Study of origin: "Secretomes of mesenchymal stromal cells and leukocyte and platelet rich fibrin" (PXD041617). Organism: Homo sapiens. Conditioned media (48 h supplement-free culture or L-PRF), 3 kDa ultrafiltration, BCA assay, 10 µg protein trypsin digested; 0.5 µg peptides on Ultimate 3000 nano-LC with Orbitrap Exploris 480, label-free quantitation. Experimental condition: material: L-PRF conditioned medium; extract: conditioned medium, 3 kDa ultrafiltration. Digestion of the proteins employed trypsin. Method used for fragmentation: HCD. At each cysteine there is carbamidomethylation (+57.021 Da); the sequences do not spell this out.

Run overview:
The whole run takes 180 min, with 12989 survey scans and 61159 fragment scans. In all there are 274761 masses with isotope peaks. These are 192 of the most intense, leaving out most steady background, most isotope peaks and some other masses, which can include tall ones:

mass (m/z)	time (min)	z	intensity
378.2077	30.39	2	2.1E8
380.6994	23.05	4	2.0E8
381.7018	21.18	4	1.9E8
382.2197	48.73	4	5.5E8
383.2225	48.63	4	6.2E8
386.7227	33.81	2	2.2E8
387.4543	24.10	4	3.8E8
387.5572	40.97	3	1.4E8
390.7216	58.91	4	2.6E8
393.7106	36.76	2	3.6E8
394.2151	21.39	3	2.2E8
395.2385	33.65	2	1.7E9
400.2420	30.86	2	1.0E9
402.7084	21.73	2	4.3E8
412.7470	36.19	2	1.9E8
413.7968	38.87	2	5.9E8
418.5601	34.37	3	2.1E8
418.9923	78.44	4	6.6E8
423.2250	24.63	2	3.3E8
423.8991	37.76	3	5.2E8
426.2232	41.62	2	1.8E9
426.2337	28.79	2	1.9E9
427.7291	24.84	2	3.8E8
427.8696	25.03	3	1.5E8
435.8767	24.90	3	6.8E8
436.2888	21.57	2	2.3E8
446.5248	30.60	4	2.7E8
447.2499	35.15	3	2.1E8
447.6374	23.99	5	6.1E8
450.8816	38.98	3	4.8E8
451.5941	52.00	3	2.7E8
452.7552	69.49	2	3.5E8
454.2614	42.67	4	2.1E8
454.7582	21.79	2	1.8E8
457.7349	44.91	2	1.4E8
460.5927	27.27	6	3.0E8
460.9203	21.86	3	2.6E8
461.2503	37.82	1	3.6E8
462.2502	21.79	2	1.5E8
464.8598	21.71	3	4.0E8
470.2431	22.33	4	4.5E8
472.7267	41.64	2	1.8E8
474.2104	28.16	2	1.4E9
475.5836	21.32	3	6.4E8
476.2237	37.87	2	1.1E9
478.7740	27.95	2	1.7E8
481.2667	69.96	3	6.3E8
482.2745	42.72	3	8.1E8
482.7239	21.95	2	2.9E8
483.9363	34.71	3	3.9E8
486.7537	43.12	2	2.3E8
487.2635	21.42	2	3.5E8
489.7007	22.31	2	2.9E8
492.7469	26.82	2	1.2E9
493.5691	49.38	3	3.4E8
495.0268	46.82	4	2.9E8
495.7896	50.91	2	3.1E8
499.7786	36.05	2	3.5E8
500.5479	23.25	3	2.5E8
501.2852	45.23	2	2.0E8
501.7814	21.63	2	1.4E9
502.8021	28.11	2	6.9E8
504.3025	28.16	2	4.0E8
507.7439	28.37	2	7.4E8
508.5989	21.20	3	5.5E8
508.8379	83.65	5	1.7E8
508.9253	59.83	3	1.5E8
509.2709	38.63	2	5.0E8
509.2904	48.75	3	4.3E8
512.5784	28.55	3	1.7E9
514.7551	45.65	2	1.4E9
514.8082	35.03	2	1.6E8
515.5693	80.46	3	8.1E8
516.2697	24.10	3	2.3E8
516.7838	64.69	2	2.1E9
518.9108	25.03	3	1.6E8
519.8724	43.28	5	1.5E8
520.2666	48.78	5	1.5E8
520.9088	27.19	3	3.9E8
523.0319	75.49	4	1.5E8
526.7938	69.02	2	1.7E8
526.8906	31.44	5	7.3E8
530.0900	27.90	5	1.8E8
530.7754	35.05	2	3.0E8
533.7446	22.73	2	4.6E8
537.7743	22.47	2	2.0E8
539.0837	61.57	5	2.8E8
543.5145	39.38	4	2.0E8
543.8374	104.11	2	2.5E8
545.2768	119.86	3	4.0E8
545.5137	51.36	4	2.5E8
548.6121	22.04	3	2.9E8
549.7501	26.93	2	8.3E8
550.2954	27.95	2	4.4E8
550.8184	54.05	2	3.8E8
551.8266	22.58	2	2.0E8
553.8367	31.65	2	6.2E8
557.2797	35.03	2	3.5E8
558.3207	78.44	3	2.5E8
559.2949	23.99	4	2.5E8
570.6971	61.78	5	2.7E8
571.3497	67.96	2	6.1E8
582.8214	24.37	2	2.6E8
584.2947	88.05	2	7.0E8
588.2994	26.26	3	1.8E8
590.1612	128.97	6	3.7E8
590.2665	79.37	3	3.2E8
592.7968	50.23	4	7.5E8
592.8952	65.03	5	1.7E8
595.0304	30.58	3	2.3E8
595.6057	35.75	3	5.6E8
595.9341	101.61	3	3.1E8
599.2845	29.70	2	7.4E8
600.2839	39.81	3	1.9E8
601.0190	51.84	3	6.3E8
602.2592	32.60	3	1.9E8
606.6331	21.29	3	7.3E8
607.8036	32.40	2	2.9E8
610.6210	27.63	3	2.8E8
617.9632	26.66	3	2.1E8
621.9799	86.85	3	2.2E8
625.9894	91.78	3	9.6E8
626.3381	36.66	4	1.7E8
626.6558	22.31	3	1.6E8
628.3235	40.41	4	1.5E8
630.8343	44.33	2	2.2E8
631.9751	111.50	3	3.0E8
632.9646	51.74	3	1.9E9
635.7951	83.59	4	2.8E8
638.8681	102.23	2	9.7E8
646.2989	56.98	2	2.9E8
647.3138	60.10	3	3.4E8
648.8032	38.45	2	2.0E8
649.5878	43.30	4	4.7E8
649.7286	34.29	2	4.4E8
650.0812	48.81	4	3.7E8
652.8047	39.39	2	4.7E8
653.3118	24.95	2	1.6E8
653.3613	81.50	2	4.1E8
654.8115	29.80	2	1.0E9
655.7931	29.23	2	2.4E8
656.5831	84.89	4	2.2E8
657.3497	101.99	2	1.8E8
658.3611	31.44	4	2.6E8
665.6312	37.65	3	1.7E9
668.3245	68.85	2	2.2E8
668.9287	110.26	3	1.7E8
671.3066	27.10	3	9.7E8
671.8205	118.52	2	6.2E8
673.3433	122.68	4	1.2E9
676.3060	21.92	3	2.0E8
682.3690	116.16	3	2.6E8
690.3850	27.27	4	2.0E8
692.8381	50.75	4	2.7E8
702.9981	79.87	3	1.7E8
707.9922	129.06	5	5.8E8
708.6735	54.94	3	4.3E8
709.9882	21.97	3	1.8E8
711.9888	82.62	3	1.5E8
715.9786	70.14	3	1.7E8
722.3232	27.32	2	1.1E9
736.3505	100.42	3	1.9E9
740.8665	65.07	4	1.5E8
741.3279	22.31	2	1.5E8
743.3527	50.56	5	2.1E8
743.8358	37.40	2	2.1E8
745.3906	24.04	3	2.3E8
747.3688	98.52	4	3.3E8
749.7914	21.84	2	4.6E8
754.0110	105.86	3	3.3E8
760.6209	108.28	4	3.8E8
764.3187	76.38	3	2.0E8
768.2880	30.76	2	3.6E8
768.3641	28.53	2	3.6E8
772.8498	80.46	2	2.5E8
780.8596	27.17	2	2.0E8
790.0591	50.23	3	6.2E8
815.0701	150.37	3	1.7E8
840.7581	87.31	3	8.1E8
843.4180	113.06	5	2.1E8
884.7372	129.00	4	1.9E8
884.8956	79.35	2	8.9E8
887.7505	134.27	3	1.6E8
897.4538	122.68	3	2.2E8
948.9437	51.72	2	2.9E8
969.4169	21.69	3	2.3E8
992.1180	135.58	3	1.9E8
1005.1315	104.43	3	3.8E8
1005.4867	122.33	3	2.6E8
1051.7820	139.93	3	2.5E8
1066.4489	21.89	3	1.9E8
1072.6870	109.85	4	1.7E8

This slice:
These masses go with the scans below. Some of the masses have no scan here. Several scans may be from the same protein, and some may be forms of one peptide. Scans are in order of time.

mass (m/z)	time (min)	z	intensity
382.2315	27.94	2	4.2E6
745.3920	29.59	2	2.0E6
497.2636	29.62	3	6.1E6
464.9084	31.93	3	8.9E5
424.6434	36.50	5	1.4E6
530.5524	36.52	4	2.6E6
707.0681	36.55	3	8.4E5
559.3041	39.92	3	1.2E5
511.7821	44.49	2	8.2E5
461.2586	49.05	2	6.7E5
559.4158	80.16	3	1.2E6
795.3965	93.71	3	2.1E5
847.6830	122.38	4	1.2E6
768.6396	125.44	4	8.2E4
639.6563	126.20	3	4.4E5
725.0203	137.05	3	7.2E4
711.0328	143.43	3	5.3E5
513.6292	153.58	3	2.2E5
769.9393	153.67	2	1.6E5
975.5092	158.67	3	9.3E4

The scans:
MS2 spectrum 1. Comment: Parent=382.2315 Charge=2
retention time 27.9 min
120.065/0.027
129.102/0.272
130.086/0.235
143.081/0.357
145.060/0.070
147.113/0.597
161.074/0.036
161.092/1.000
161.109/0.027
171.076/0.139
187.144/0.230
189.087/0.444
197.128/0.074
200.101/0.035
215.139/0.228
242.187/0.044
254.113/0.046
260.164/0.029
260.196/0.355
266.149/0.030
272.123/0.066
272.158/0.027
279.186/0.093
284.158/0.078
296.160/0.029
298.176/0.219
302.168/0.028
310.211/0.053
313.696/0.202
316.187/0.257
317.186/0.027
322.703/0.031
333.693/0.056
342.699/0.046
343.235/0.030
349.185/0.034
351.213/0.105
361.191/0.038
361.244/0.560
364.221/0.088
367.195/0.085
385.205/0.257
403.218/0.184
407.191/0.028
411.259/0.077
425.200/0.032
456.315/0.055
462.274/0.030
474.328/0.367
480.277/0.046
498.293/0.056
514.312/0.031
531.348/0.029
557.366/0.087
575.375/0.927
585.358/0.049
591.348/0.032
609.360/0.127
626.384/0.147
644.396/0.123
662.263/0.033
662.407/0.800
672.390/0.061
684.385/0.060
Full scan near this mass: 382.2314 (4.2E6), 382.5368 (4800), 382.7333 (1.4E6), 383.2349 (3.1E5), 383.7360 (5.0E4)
Peak annotations: y1-H2O 129.10, y1-NH3 130.09, y1 147.11, a2 161.09, b2-H2O 171.08, internal-TL-CO 187.14, b2 189.09, internal-TL-H2O 197.13, internal-TL 215.14, y2-H2O 242.19, y2 260.20, b3-H2O 272.12, y5-H2O²⁺ 279.19, internal-STL-H2O 284.16, internal-TLT-H2O 298.18, internal-STL 302.17, internal-TLT 316.19, y6-H2O²⁺ 322.70, y3-H2O 343.24, y3 361.24, b4-H2O 385.21, b4 403.22, y4-H2O 456.32, y4 474.33, y5-H2O 557.37, y5 575.38, y6-H2O 644.40, y6 662.41
Sequence: TSTLTIK
ID confidence: 0.99
From: Immunoglobulin heavy constant mu (IGHM, P01871) (or a close relative)

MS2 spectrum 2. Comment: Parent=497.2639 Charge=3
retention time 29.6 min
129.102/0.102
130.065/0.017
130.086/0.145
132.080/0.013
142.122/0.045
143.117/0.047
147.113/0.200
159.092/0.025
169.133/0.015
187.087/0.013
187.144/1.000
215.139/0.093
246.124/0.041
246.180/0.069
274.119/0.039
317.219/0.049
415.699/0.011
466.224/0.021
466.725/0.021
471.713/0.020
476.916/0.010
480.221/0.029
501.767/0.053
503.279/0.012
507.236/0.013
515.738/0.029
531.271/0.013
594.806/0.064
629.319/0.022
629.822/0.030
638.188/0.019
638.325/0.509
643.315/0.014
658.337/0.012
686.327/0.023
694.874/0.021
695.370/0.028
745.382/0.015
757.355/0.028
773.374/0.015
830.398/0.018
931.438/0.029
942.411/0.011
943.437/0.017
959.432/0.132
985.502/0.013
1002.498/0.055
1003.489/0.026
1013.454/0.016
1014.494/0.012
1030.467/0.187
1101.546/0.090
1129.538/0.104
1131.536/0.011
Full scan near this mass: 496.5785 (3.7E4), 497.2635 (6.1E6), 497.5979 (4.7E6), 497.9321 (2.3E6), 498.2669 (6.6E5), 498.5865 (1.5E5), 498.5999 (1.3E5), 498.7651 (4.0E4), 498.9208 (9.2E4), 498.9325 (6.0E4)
Peak annotations: y1-H2O 129.10, y1-NH3 130.09, y1 147.11, W immonium 159.09, a2 187.14, b2 215.14, internal-SW-CO 246.12, y2 246.18, internal-SW 274.12, y3 317.22, y9²⁺ 501.77, y5 503.28, y10²⁺ 594.81, y11-H2O²⁺ 629.32, y11-NH3²⁺ 629.82, y11²⁺ 638.33, y12²⁺ 694.87, y12²⁺+i 695.37, y7 745.38, y9-NH3 985.50
Sequence: TISWTRQNGEAVK
ID confidence: 0.99
From: Immunoglobulin heavy constant mu (IGHM, P01871)

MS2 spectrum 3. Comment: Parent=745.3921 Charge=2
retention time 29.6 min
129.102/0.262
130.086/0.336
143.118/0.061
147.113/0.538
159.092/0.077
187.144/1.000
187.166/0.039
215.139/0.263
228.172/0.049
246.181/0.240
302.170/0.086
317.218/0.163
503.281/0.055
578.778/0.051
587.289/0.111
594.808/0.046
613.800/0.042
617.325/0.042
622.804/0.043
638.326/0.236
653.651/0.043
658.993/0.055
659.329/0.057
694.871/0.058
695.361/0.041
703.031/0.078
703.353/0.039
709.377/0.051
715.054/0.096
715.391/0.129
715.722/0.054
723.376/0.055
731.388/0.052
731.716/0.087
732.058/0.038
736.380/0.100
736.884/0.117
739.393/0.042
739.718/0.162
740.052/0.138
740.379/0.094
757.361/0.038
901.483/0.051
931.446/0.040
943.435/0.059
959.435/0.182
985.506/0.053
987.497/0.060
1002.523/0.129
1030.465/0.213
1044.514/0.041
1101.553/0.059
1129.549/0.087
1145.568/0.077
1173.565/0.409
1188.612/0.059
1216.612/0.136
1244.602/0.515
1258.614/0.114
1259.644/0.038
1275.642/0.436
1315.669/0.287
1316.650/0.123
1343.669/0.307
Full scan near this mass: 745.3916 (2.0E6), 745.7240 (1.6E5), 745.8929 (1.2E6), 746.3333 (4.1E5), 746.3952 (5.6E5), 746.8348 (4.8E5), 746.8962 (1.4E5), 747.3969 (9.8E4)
Same neutral mass as scan 2, at another charge and at about the same time. Shared peaks include that scan's b2, y1, y2, y3, y5, y10²⁺, y11²⁺ and y12²⁺.
Peak annotations: y1-H2O 129.10, y1-NH3 130.09, y1 147.11, W immonium 159.09, a2 187.14, b2 215.14, y2-H2O 228.17, y2 246.18, b3 302.17, y3 317.22, y5 503.28, b10-NH3²⁺ 578.78, b10²⁺ 587.29, y10²⁺ 594.81, b11-H2O²⁺ 613.80, y6 617.33, b11²⁺ 622.80, y11²⁺ 638.33, y12²⁺ 694.87, precursor-H2O²⁺ 736.38, precursor-NH3²⁺ 736.88, y8 901.48, y9-NH3 985.51, b8 987.50, y9 1002.52, b9 1044.51, a10 1145.57, b10 1173.57, y10 1188.61, a11 1216.61, b11 1244.60, y11-NH3 1258.61, y11 1275.64, a12 1315.67, b12 1343.67
Sequence: TISWTRQNGEAVK
ID confidence: 0.99
From: Immunoglobulin heavy constant mu (IGHM, P01871)

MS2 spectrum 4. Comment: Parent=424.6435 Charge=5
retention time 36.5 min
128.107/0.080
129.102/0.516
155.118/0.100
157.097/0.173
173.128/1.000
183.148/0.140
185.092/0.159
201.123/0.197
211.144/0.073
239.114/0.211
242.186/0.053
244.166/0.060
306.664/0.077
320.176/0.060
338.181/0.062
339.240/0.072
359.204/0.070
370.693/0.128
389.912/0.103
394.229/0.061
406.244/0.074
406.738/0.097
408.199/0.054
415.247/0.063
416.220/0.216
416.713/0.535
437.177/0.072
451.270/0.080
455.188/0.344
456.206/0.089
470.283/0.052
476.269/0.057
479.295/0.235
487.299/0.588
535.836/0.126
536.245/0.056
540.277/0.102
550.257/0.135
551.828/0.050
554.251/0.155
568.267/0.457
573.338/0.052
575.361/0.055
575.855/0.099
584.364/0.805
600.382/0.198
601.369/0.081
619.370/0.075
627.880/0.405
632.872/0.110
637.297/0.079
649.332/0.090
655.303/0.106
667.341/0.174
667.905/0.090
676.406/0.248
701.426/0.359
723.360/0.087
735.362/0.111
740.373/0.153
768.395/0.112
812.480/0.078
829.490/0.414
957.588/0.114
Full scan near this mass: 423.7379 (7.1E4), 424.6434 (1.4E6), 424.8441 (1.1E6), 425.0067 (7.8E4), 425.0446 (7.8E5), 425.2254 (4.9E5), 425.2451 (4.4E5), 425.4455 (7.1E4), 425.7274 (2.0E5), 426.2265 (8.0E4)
Peak annotations: y1-H2O 129.10, internal-PS-CO 157.10, a2 173.13, internal-LP-CO 183.15, internal-PS 185.09, b2 201.12, internal-LP 211.14, internal-TH 239.11, internal-LK 242.19, y2 244.17, internal-VTH 338.18, internal-PLK 339.24, y10³⁺ 389.91, y7-H2O²⁺ 406.24, y7-NH3²⁺ 406.74, y7²⁺ 415.25, y12³⁺ 451.27, internal-THTD 455.19, y8²⁺ 479.30, y4 487.30, y9²⁺ 535.84, b5 540.28, y10-H2O²⁺ 575.36, y10-NH3²⁺ 575.86, y10²⁺ 584.36, y5 600.38, y11-NH3²⁺ 619.37, y11²⁺ 627.88, b6-H2O 637.30, b6 655.30, y12²⁺ 676.41, y6 701.43, b7 768.40, y7 829.49, y8 957.59
Sequence: TVTHTDLPSPLKQTISRPK
ID confidence: 0.99
From: Immunoglobulin heavy constant mu (IGHM, P01871) (or a close relative)

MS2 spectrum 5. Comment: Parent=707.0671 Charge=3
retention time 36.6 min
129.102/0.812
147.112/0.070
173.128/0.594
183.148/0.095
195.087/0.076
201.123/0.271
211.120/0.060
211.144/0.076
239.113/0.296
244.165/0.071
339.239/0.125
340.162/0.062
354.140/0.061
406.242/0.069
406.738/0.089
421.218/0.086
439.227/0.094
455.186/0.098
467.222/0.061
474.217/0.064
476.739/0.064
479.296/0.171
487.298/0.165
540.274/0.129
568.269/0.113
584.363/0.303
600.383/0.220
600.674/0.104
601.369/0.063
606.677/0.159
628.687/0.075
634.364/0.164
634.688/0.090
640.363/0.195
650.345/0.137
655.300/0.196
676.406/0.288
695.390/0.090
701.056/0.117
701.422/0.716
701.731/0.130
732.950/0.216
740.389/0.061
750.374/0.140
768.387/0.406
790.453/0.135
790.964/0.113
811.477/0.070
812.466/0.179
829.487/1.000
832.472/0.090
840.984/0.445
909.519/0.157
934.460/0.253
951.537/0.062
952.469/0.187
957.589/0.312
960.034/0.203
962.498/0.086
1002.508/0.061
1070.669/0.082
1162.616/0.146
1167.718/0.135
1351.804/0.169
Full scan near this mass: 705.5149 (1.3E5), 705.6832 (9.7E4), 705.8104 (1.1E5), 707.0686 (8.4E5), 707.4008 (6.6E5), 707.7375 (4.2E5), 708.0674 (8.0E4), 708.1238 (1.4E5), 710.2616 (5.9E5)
The same neutral mass as scan 4, at another charge and at about the same time. Recurring here: that scan's y4, y5, y6, y7, y8, y8²⁺, y10²⁺ and y12²⁺.
Peak annotations: y1-H2O 129.10, y1 147.11, a2 173.13, internal-LP-CO 183.15, b2 201.12, internal-TH-CO 211.12, internal-LP 211.14, internal-TH 239.11, y2 244.17, internal-PLK 339.24, internal-THT 340.16, internal-HTD 354.14, y7-H2O²⁺ 406.24, y7-NH3²⁺ 406.74, b4-H2O 421.22, b4 439.23, internal-THTD 455.19, internal-HTDL 467.22, b9²⁺ 476.74, y8²⁺ 479.30, y4 487.30, b5 540.27, y10²⁺ 584.36, y5 600.38, y16³⁺ 606.68, y17³⁺ 640.36, b6 655.30, y12²⁺ 676.41, precursor-H2O³⁺ 701.06, y6 701.42, y13²⁺ 732.95, a7 740.39, b7-H2O 750.37, b7 768.39, y14²⁺ 790.45, y7-H2O 811.48, y7-NH3 812.47, y7 829.49, y15-NH3²⁺ 832.47, y15²⁺ 840.98, y16²⁺ 909.52, b9-H2O 934.46, y17-NH3²⁺ 951.54, b9 952.47, y8 957.59, y17²⁺ 960.03, y9 1070.67, b11 1162.62, y10 1167.72, y12 1351.80
Sequence: TVTHTDLPSPLKQTISRPK
ID confidence: 0.99
From: Immunoglobulin heavy constant mu (IGHM, P01871) (or a close relative)

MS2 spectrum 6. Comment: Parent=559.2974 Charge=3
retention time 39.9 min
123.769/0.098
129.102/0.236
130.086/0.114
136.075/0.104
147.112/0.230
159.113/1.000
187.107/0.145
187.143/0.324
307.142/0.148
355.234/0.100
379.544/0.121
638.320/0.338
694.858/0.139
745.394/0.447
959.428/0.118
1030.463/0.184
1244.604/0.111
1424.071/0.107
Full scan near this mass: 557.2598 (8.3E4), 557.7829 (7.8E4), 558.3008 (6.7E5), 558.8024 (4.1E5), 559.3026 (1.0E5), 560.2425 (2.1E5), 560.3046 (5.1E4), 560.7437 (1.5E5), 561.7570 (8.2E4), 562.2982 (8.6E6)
Against scan 2, the neutral mass is about 186.10 Da heavier. Shared peaks include scan 2's y1, y7, y11²⁺ and y12²⁺.
Peak annotations: y1-H2O 129.10, y1-NH3 130.09, y1 147.11, y3²⁺ 159.11, b2 187.11, y11²⁺ 638.32, y12²⁺ 694.86, y7 745.39
Sequence: SVTISWTRQNGEAVK
ID confidence: 0.90
From: Immunoglobulin heavy constant mu (IGHM, P01871)

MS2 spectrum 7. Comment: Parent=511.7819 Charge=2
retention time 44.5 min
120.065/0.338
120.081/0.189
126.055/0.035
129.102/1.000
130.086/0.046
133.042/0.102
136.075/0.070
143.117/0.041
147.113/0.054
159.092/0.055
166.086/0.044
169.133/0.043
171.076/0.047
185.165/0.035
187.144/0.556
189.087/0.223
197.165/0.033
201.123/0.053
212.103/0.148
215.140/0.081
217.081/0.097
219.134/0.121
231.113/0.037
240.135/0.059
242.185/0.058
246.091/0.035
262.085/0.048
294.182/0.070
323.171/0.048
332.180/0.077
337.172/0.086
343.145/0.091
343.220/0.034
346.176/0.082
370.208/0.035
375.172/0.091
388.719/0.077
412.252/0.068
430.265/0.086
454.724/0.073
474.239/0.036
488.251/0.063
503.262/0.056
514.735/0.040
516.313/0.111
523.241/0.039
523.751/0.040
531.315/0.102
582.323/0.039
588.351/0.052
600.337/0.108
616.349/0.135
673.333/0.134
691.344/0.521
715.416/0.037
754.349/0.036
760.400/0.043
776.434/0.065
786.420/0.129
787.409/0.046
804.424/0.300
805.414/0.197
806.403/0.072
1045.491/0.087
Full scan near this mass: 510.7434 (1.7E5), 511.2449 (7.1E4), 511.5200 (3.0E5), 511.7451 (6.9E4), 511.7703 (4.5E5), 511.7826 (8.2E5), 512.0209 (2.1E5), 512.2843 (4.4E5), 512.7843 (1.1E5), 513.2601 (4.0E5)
Peak annotations: y1 120.07, C(cam) immonium 133.04, b2-H2O 171.08, b2 189.09, y2-H2O 201.12, y2 219.13, b6-H2O²⁺ 337.17, b6²⁺ 346.18, internal-LTC 375.17, b4-H2O 412.25, b4 430.27, y4-H2O 474.24, internal-LTCL 488.25, precursor-NH3²⁺ 503.26, b5 531.32, b6-H2O 673.33, b6 691.34, a7 776.43, b7-H2O 786.42, b7-NH3 787.41, b7 804.42
Sequence: STKLTCLVT
ID confidence: 0.99
From: Immunoglobulin heavy constant mu (IGHM, P01871) (or a close relative)

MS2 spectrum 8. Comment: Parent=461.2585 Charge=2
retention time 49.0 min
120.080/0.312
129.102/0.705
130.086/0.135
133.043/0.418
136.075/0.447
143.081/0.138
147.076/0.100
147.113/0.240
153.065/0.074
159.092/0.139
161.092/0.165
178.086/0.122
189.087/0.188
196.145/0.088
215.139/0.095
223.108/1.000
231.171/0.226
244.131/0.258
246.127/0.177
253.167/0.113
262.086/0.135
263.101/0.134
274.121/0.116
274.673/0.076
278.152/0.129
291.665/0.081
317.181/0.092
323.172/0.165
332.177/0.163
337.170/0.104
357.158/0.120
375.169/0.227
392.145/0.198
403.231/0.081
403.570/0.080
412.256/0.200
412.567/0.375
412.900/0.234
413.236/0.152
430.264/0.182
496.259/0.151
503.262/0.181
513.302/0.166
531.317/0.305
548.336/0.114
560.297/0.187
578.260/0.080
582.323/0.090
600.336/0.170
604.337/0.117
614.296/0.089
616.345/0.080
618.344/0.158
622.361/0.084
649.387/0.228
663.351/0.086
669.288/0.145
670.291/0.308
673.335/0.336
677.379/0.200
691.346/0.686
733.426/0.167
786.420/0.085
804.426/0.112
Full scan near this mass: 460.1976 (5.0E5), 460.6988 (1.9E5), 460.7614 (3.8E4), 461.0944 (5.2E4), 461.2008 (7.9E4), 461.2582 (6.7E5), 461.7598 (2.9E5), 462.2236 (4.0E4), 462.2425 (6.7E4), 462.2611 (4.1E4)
Relative to scan 7, the neutral mass is about 101.05 Da lighter. Recurring here: that scan's b2, b4, b5, b6 and b7.
Peak annotations: C(cam) immonium 133.04, a2 161.09, b2 189.09, y2 231.17, b3 317.18, b6-H2O²⁺ 337.17, internal-LTC-H2O 357.16, internal-LTC 375.17, b4-H2O 412.26, b4-NH3 413.24, b4 430.26, internal-KLTC 503.26, b5-H2O 513.30, b5 531.32, a6 663.35, b6-H2O 673.34, b6 691.35, y6 733.43, b7-H2O 786.42, b7 804.43
Sequence: STKLTCLV
ID confidence: 0.99
From: Immunoglobulin heavy constant mu (IGHM, P01871) (or a close relative)

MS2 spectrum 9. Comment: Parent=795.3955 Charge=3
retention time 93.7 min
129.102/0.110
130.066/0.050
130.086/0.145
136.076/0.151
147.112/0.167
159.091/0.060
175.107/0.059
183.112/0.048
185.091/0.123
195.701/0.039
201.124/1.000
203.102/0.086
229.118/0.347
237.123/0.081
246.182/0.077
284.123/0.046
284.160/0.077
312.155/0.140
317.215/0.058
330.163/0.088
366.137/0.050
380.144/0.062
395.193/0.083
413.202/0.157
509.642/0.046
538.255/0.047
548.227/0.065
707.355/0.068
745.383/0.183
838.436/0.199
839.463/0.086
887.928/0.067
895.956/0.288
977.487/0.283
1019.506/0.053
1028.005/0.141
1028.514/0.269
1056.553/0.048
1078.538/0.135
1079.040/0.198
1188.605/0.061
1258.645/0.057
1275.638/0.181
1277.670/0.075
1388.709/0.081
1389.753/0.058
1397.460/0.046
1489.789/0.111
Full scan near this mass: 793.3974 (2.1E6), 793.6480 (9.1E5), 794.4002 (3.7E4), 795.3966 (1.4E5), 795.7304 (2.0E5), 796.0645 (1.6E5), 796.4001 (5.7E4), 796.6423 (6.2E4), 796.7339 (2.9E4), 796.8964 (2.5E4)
Relative to scan 2, this peptide measures about 894.39 Da heavier. Shared peaks include scan 2's y1, y2, y3 and y7.
Peak annotations: y1-H2O 129.10, y1-NH3 130.09, Y immonium 136.08, y1 147.11, W immonium 159.09, internal-TT-CO 175.11, internal-TT-H2O 185.09, a2 201.12, internal-TT 203.10, b2 229.12, y2 246.18, b3-H2O 312.16, y3 317.22, b3 330.16, internal-TYD 380.14, b4-H2O 413.20, y7 745.38, y15²⁺ 838.44, y16²⁺ 895.96, y17²⁺ 977.49, y18-NH3²⁺ 1019.51, y18²⁺ 1028.01, y18²⁺+i 1028.51, y19²⁺ 1078.54, y19²⁺+i 1079.04, y10 1188.61, y11 1275.64, y12 1388.71, y13 1489.79
Sequence: DLTTYDSVTISWTRQNGEAVK
ID confidence: 0.99
From: Immunoglobulin heavy constant mu (IGHM, P01871)

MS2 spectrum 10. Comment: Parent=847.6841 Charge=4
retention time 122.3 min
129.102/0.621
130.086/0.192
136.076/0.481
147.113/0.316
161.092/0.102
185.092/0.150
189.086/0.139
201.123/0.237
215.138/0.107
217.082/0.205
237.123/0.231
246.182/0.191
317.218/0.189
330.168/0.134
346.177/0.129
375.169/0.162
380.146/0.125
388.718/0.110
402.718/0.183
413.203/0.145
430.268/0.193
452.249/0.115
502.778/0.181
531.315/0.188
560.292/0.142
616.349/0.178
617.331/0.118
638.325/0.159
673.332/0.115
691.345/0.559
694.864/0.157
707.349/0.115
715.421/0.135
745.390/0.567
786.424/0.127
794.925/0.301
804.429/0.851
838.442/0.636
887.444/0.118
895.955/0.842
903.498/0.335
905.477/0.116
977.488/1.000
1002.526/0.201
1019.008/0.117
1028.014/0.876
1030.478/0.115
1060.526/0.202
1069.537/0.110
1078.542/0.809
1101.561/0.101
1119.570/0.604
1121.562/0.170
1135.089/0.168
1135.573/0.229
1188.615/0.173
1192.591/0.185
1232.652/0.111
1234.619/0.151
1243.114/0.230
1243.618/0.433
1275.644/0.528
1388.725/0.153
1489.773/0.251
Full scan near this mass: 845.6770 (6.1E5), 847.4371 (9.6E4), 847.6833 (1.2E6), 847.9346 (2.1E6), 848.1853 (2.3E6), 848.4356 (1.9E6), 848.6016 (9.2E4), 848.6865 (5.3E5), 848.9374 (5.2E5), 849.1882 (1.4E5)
Compared with scan 9, the neutral mass is about 1003.54 Da heavier. Shared peaks include that scan's y11, y12, y13, y15²⁺, y16²⁺, y17²⁺, y18²⁺ and y19²⁺. Shifted by that mass: scan 9's b2 to 1232.65 (b11 here).
Peak annotations: y1-H2O 129.10, y1-NH3 130.09, Y immonium 136.08, y1 147.11, a2 161.09, b2 189.09, internal-VT 201.12, internal-LT 215.14, internal-TD 217.08, y2 246.18, y3 317.22, internal-TDL 330.17, b6²⁺ 346.18, internal-LTC 375.17, internal-TYD 380.15, b7²⁺ 402.72, b4 430.27, b8²⁺ 452.25, b9²⁺ 502.78, b5 531.32, b10²⁺ 560.29, y6 617.33, y11²⁺ 638.33, b6-H2O 673.33, b6 691.35, y12²⁺ 694.86, y7 745.39, b7-H2O 786.42, y14²⁺ 794.93, b7 804.43, y15²⁺ 838.44, y16-NH3²⁺ 887.44, y16²⁺ 895.96, b8 903.50, y17²⁺ 977.49, y9 1002.53, y18-H2O²⁺ 1019.01, y18²⁺ 1028.01, y19-H2O²⁺ 1069.54, y19²⁺ 1078.54, b10-H2O 1101.56, b10 1119.57, y20²⁺ 1135.09, y10 1188.62, y21²⁺ 1192.59, b11 1232.65, y22²⁺ 1243.11, y22²⁺+i 1243.62, y11 1275.64, y12 1388.73, y13 1489.77
Sequence: STKLTCLVTDLTTYDSVTISWTRQNGEAVK
ID confidence: 0.99
From: Immunoglobulin heavy constant mu (IGHM, P01871)

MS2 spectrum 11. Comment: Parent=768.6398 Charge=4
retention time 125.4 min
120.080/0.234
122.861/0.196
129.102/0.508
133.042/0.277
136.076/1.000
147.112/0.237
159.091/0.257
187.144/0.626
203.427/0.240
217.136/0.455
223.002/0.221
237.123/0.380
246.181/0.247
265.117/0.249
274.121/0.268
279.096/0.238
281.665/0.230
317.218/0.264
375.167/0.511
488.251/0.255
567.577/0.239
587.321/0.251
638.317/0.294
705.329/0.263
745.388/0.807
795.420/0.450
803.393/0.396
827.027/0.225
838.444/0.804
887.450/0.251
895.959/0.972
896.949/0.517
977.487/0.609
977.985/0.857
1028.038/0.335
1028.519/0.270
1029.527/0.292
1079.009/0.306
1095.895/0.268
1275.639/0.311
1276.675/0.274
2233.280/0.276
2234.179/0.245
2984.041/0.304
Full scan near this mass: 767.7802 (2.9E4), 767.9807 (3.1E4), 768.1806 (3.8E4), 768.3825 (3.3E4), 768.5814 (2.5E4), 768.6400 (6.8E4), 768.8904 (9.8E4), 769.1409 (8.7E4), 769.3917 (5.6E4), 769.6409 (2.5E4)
Relative to scan 10, this peptide measures about 316.18 Da lighter. Shared peaks include that scan's y2, y3, y7, y11, y11²⁺, y15²⁺, y16²⁺ and y17²⁺. Moved by the same mass: that scan's b6 to 375.17 (b3 here), b7 to 488.25 (b4 here), b8 to 587.32 (b5 here), b10 to 803.39 (b7 here).
Peak annotations: y1-H2O 129.10, C(cam) immonium 133.04, Y immonium 136.08, y1 147.11, W immonium 159.09, a2 187.14, internal-TY-CO 237.12, y2 246.18, internal-TY 265.12, internal-CL 274.12, internal-YD 279.10, y3 317.22, b3 375.17, b4 488.25, b5 587.32, y11²⁺ 638.32, y7 745.39, b7 803.39, y15²⁺ 838.44, y16-NH3²⁺ 887.45, y16²⁺ 895.96, y17²⁺ 977.49, y17²⁺+i 977.99, y11 1275.64
Sequence: LTCLVTDLTTYDSVTISWTRQNGEAVK
ID confidence: 0.90
From: Immunoglobulin heavy constant mu (IGHM, P01871)

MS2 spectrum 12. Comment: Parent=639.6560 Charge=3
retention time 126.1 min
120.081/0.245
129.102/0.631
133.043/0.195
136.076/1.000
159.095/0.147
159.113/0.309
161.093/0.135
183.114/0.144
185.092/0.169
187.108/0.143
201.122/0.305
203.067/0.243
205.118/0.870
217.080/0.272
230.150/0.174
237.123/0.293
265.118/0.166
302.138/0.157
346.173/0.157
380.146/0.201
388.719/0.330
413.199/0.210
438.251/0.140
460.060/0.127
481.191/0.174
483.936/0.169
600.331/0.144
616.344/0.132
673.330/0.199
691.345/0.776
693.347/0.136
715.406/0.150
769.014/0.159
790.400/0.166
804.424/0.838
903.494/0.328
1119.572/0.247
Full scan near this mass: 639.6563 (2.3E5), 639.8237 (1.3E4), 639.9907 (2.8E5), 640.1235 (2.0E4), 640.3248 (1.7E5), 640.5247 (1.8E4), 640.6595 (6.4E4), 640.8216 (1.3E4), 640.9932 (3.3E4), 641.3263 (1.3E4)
Compared with scan 7, this peptide measures about 894.40 Da heavier. Recurring here: that scan's b6, b6²⁺ and b7.
Peak annotations: C(cam) immonium 133.04, Y immonium 136.08, b3²⁺ 159.10, a2 161.09, internal-VT-H2O 183.11, y2-H2O 187.11, internal-VT 201.12, internal-DS 203.07, y2 205.12, internal-TD 217.08, internal-TK 230.15, internal-TY-CO 237.12, internal-TY 265.12, y3-H2O 302.14, b6²⁺ 346.17, internal-TYD 380.15, internal-TTYD 481.19, b6-H2O 673.33, b6 691.35, b14-H2O²⁺ 790.40, b7 804.42, b8 903.49, b10 1119.57
Sequence: STKLTCLVTDLTTYDSV
ID confidence: 0.90
From: Immunoglobulin heavy constant mu (IGHM, P01871) (or a close relative)

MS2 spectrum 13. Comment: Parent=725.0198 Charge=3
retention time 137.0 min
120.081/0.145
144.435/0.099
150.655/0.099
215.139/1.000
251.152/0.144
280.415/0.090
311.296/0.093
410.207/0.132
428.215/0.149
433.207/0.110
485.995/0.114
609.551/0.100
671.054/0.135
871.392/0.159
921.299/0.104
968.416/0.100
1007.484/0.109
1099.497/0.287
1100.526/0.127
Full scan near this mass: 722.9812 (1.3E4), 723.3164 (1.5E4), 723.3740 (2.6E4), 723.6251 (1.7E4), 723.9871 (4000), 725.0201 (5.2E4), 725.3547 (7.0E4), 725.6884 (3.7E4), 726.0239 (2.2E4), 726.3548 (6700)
Peak annotations: F immonium 120.08, b2 215.14, y8-H2O 968.42, y9 1099.50
Sequence: TLTIKESDWLGQSMFTCR
ID confidence: 0.60
From: Immunoglobulin heavy constant mu (IGHM, P01871), if the peptide is right

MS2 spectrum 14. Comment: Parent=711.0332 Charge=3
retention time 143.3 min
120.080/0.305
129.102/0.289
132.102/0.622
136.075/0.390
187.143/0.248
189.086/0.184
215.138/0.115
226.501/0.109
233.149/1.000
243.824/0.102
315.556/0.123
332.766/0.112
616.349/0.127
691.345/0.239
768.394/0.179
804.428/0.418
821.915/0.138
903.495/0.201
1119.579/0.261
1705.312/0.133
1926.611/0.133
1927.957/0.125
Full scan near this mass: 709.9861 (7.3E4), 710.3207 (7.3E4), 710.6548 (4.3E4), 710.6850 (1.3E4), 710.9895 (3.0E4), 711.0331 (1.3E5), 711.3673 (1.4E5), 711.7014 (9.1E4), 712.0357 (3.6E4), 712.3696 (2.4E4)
Against scan 12, this peptide measures about 214.13 Da heavier. The peaks in common include that scan's b6, b7, b8 and b10.
Peak annotations: y1 132.10, Y immonium 136.08, b2 189.09, y2-H2O 215.14, y2 233.15, b6 691.35, b7 804.43, b8 903.50, b10 1119.58
Sequence: STKLTCLVTDLTTYDSVTI
ID confidence: 0.90
From: Immunoglobulin heavy constant mu (IGHM, P01871) (or a close relative)

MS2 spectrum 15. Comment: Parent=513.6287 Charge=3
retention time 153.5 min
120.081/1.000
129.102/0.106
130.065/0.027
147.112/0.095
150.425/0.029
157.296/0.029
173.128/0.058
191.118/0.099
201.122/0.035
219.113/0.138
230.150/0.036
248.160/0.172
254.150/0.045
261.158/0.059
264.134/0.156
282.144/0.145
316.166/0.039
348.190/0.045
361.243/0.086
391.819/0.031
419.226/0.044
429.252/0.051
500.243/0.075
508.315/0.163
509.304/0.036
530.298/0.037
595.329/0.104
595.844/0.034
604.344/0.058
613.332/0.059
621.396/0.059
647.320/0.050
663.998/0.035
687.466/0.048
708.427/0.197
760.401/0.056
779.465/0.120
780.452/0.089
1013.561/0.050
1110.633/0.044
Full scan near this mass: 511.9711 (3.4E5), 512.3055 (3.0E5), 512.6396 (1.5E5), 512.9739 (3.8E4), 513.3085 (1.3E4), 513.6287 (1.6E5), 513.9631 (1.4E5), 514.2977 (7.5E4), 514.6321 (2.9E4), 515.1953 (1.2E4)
Peak annotations: F immonium 120.08, y1-H2O 129.10, y1 147.11, internal-SI-CO 173.13, a2 191.12, internal-SI 201.12, b2 219.11, y2-H2O 230.15, y2 248.16, internal-IF 261.16, internal-PPS-H2O 264.13, internal-PPS 282.14, internal-SIF 348.19, y3 361.24, internal-FASI 419.23, b4 429.25, y4 508.32, b6-H2O 595.33, y11²⁺ 604.34, b6 613.33, y5 621.40, y6 708.43, b7 760.40, y7 779.47, y9 1013.56
Sequence: FAIPPSFASIFLTK
ID confidence: 0.90
From: Immunoglobulin heavy constant mu (IGHM, P01871) (or a close relative)

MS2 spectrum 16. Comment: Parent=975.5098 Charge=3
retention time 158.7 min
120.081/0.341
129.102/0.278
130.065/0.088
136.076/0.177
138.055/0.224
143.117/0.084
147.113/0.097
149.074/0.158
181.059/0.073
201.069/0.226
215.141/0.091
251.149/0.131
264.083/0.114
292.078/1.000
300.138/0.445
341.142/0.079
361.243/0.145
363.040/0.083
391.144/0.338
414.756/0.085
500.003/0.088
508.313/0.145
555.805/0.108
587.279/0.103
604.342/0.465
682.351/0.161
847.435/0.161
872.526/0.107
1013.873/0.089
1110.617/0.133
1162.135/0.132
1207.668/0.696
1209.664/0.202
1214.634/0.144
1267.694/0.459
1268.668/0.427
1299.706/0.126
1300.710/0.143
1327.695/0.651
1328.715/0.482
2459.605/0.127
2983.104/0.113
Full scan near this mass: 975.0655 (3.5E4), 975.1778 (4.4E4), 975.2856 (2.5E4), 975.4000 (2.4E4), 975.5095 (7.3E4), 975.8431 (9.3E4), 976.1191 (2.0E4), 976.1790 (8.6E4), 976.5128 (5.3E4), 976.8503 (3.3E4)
Relative to scan 15, this peptide measures about 1385.64 Da heavier. Shared peaks include that scan's y1, y3, y4 and y11²⁺.
Peak annotations: F immonium 120.08, y1-H2O 129.10, y1 147.11, a2 264.08, b2 292.08, y3 361.24, b3 391.14, y4 508.31, y10²⁺ 555.81, internal-PPSFAS 587.28, y11²⁺ 604.34, y10 1110.62, y11 1207.67, y23²⁺ 1267.69
Sequence: MCVPDQDTAIRVFAIPPSFASIFLTK
ID confidence: 0.90
From: Immunoglobulin heavy constant mu (IGHM, P01871) (or a close relative)

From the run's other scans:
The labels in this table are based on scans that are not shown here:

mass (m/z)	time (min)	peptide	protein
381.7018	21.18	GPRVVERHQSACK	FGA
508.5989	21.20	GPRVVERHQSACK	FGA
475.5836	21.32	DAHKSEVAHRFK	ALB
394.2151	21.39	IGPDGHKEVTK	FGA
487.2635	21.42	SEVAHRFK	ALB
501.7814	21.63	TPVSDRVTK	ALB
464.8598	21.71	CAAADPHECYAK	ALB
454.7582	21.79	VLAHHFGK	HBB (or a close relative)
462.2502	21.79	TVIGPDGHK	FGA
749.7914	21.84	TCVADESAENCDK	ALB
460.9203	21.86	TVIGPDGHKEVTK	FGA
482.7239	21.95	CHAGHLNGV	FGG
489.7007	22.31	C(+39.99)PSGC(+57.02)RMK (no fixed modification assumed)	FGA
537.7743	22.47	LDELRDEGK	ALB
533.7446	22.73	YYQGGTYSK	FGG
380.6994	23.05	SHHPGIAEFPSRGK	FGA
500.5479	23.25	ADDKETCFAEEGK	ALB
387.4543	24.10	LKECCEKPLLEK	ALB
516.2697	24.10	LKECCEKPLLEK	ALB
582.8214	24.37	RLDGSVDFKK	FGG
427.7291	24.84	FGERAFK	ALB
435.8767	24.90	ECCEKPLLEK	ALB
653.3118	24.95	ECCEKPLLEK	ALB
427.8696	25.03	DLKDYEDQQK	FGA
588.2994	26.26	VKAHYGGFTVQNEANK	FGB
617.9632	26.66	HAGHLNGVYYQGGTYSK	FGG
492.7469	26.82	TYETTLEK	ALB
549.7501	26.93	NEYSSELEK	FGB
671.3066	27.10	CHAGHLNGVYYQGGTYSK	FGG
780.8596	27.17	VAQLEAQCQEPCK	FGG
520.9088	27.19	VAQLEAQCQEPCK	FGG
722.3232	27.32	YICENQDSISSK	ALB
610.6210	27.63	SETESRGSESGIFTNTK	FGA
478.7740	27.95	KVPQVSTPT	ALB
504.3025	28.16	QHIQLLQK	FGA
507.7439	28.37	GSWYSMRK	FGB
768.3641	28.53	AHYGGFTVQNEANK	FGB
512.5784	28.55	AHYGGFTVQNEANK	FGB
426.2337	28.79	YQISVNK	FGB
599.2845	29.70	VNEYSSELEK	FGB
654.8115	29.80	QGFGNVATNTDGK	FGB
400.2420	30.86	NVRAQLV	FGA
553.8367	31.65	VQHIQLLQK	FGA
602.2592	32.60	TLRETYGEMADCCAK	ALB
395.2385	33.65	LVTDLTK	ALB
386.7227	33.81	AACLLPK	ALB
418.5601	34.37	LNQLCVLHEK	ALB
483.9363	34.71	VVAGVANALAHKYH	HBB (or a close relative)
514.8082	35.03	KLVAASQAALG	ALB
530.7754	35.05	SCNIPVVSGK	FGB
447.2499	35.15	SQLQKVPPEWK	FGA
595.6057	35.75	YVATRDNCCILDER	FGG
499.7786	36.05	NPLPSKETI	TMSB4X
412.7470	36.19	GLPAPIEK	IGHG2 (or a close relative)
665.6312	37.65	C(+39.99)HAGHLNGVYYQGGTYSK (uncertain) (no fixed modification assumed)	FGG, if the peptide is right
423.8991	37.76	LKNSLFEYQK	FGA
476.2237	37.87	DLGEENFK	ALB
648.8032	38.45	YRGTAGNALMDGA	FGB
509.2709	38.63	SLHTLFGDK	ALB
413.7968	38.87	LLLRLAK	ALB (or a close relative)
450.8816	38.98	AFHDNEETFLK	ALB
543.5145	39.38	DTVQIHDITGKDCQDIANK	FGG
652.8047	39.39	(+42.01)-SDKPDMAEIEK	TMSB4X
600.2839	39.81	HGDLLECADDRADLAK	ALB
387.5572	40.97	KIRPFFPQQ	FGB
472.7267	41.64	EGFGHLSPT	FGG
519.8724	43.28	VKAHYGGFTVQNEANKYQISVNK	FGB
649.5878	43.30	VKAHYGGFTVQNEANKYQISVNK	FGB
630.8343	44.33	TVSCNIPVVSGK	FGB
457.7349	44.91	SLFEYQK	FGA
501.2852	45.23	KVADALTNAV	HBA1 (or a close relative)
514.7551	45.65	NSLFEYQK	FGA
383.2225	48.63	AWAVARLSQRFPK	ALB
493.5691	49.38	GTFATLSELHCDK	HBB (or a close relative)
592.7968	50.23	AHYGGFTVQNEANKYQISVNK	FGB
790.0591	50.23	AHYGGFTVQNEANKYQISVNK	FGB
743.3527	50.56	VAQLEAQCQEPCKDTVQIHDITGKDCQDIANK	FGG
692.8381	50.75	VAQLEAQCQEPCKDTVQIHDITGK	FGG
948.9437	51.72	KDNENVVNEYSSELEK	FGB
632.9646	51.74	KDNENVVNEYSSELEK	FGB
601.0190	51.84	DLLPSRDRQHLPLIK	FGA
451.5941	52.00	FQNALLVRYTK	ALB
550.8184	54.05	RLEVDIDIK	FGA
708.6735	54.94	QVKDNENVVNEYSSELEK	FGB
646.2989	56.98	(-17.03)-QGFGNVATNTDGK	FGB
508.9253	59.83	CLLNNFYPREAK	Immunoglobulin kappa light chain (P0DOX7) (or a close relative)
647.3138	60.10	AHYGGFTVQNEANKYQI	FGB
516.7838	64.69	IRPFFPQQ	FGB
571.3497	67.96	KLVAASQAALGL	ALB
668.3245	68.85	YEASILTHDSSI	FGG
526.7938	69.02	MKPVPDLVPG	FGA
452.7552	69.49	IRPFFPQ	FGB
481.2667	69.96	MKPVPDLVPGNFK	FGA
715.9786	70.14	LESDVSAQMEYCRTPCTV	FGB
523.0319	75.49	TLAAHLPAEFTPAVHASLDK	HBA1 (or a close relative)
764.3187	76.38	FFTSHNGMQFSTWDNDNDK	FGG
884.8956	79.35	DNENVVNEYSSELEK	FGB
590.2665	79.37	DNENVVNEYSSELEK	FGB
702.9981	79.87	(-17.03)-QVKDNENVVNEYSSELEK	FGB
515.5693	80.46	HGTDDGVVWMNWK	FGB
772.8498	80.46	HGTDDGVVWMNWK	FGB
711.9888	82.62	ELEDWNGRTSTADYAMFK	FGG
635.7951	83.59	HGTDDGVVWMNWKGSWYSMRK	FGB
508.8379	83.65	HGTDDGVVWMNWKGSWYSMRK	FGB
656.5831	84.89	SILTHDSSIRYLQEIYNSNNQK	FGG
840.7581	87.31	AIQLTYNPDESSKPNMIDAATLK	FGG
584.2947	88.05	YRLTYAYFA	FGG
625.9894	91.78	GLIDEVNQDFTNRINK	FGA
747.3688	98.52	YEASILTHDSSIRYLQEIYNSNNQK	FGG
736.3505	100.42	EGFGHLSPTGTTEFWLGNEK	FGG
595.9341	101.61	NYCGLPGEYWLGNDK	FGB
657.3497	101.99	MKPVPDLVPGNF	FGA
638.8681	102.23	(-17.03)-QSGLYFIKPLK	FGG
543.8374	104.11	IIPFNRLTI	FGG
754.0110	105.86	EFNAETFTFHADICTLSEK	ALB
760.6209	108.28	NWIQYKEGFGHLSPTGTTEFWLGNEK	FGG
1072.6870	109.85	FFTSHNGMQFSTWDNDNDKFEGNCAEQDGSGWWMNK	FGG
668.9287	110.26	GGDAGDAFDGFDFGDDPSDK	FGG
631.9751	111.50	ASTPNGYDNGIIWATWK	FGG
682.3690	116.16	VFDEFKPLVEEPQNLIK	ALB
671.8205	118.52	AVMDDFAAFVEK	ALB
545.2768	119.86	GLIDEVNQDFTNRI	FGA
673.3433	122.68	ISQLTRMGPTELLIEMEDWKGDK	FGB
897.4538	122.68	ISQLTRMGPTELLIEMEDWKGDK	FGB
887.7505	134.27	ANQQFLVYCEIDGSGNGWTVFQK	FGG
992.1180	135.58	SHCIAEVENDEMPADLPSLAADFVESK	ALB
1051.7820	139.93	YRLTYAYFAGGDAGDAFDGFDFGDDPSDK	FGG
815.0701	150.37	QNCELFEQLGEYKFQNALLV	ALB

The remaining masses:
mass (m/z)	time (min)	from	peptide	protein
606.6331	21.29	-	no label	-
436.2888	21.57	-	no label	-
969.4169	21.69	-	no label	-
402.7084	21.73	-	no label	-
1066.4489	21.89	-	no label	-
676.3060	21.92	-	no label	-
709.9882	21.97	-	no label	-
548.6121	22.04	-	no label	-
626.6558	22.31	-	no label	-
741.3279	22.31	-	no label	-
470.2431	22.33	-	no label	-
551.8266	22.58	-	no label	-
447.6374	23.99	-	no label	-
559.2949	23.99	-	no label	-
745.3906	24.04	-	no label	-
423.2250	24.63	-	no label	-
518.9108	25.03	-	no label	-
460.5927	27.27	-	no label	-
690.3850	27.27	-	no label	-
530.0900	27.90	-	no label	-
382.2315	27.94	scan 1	TSTLTIK	IGHM (or a close relative)
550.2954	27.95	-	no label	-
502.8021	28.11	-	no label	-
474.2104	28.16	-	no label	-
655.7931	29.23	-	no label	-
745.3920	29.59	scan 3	TISWTRQNGEAVK	IGHM
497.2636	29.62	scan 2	TISWTRQNGEAVK	IGHM
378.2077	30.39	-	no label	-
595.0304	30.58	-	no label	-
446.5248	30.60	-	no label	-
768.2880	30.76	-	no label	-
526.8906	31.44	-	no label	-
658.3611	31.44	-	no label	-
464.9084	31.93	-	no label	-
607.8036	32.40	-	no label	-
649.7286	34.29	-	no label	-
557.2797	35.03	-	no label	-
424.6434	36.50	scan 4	TVTHTDLPSPLKQTISRPK	IGHM (or a close relative)
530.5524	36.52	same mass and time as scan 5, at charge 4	TVTHTDLPSPLKQTISRPK	IGHM (or a close relative)
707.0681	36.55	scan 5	TVTHTDLPSPLKQTISRPK	IGHM (or a close relative)
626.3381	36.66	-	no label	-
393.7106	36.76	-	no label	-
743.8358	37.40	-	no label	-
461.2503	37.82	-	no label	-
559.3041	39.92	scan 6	SVTISWTRQNGEAVK	IGHM
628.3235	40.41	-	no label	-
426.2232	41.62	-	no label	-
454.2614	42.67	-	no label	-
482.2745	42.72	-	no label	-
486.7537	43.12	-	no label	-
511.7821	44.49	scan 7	STKLTCLVT	IGHM (or a close relative)
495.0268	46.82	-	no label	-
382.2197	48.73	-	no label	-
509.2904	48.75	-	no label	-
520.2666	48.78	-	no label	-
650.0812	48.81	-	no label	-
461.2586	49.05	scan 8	STKLTCLV	IGHM (or a close relative)
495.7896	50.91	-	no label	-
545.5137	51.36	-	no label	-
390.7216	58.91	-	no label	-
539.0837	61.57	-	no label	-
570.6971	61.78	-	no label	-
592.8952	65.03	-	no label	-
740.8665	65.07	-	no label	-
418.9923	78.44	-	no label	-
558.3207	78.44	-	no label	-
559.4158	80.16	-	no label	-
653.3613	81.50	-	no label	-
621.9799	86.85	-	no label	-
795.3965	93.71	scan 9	DLTTYDSVTISWTRQNGEAVK	IGHM
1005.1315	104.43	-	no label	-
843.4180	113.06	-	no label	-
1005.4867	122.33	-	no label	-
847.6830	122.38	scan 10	STKLTCLVTDLTTYDSVTISWTRQNGEAVK	IGHM
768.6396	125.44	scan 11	LTCLVTDLTTYDSVTISWTRQNGEAVK	IGHM
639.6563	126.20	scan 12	STKLTCLVTDLTTYDSV	IGHM (or a close relative)
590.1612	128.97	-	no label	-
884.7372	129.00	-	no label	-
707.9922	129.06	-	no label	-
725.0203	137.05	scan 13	TLTIKESDWLGQSMFTCR (uncertain)	IGHM, if the peptide is right
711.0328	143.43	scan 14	STKLTCLVTDLTTYDSVTI	IGHM (or a close relative)
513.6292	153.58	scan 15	FAIPPSFASIFLTK	IGHM (or a close relative)
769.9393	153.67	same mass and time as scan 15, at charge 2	FAIPPSFASIFLTK	IGHM (or a close relative)
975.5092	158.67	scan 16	MCVPDQDTAIRVFAIPPSFASIFLTK	IGHM (or a close relative)

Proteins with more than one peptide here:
- Scans 1, 2, 3, 4, 5, 6, 7, 8, 9, 10, 11, 12, 14, 15 and 16: 13 peptides of Immunoglobulin heavy constant mu (IGHM, P01871). These scans cover residues 179-185, 213-268 and 304-322 of its 474 residues. 8 of the peptides could also come from a close relative. Scan 13 may belong here too.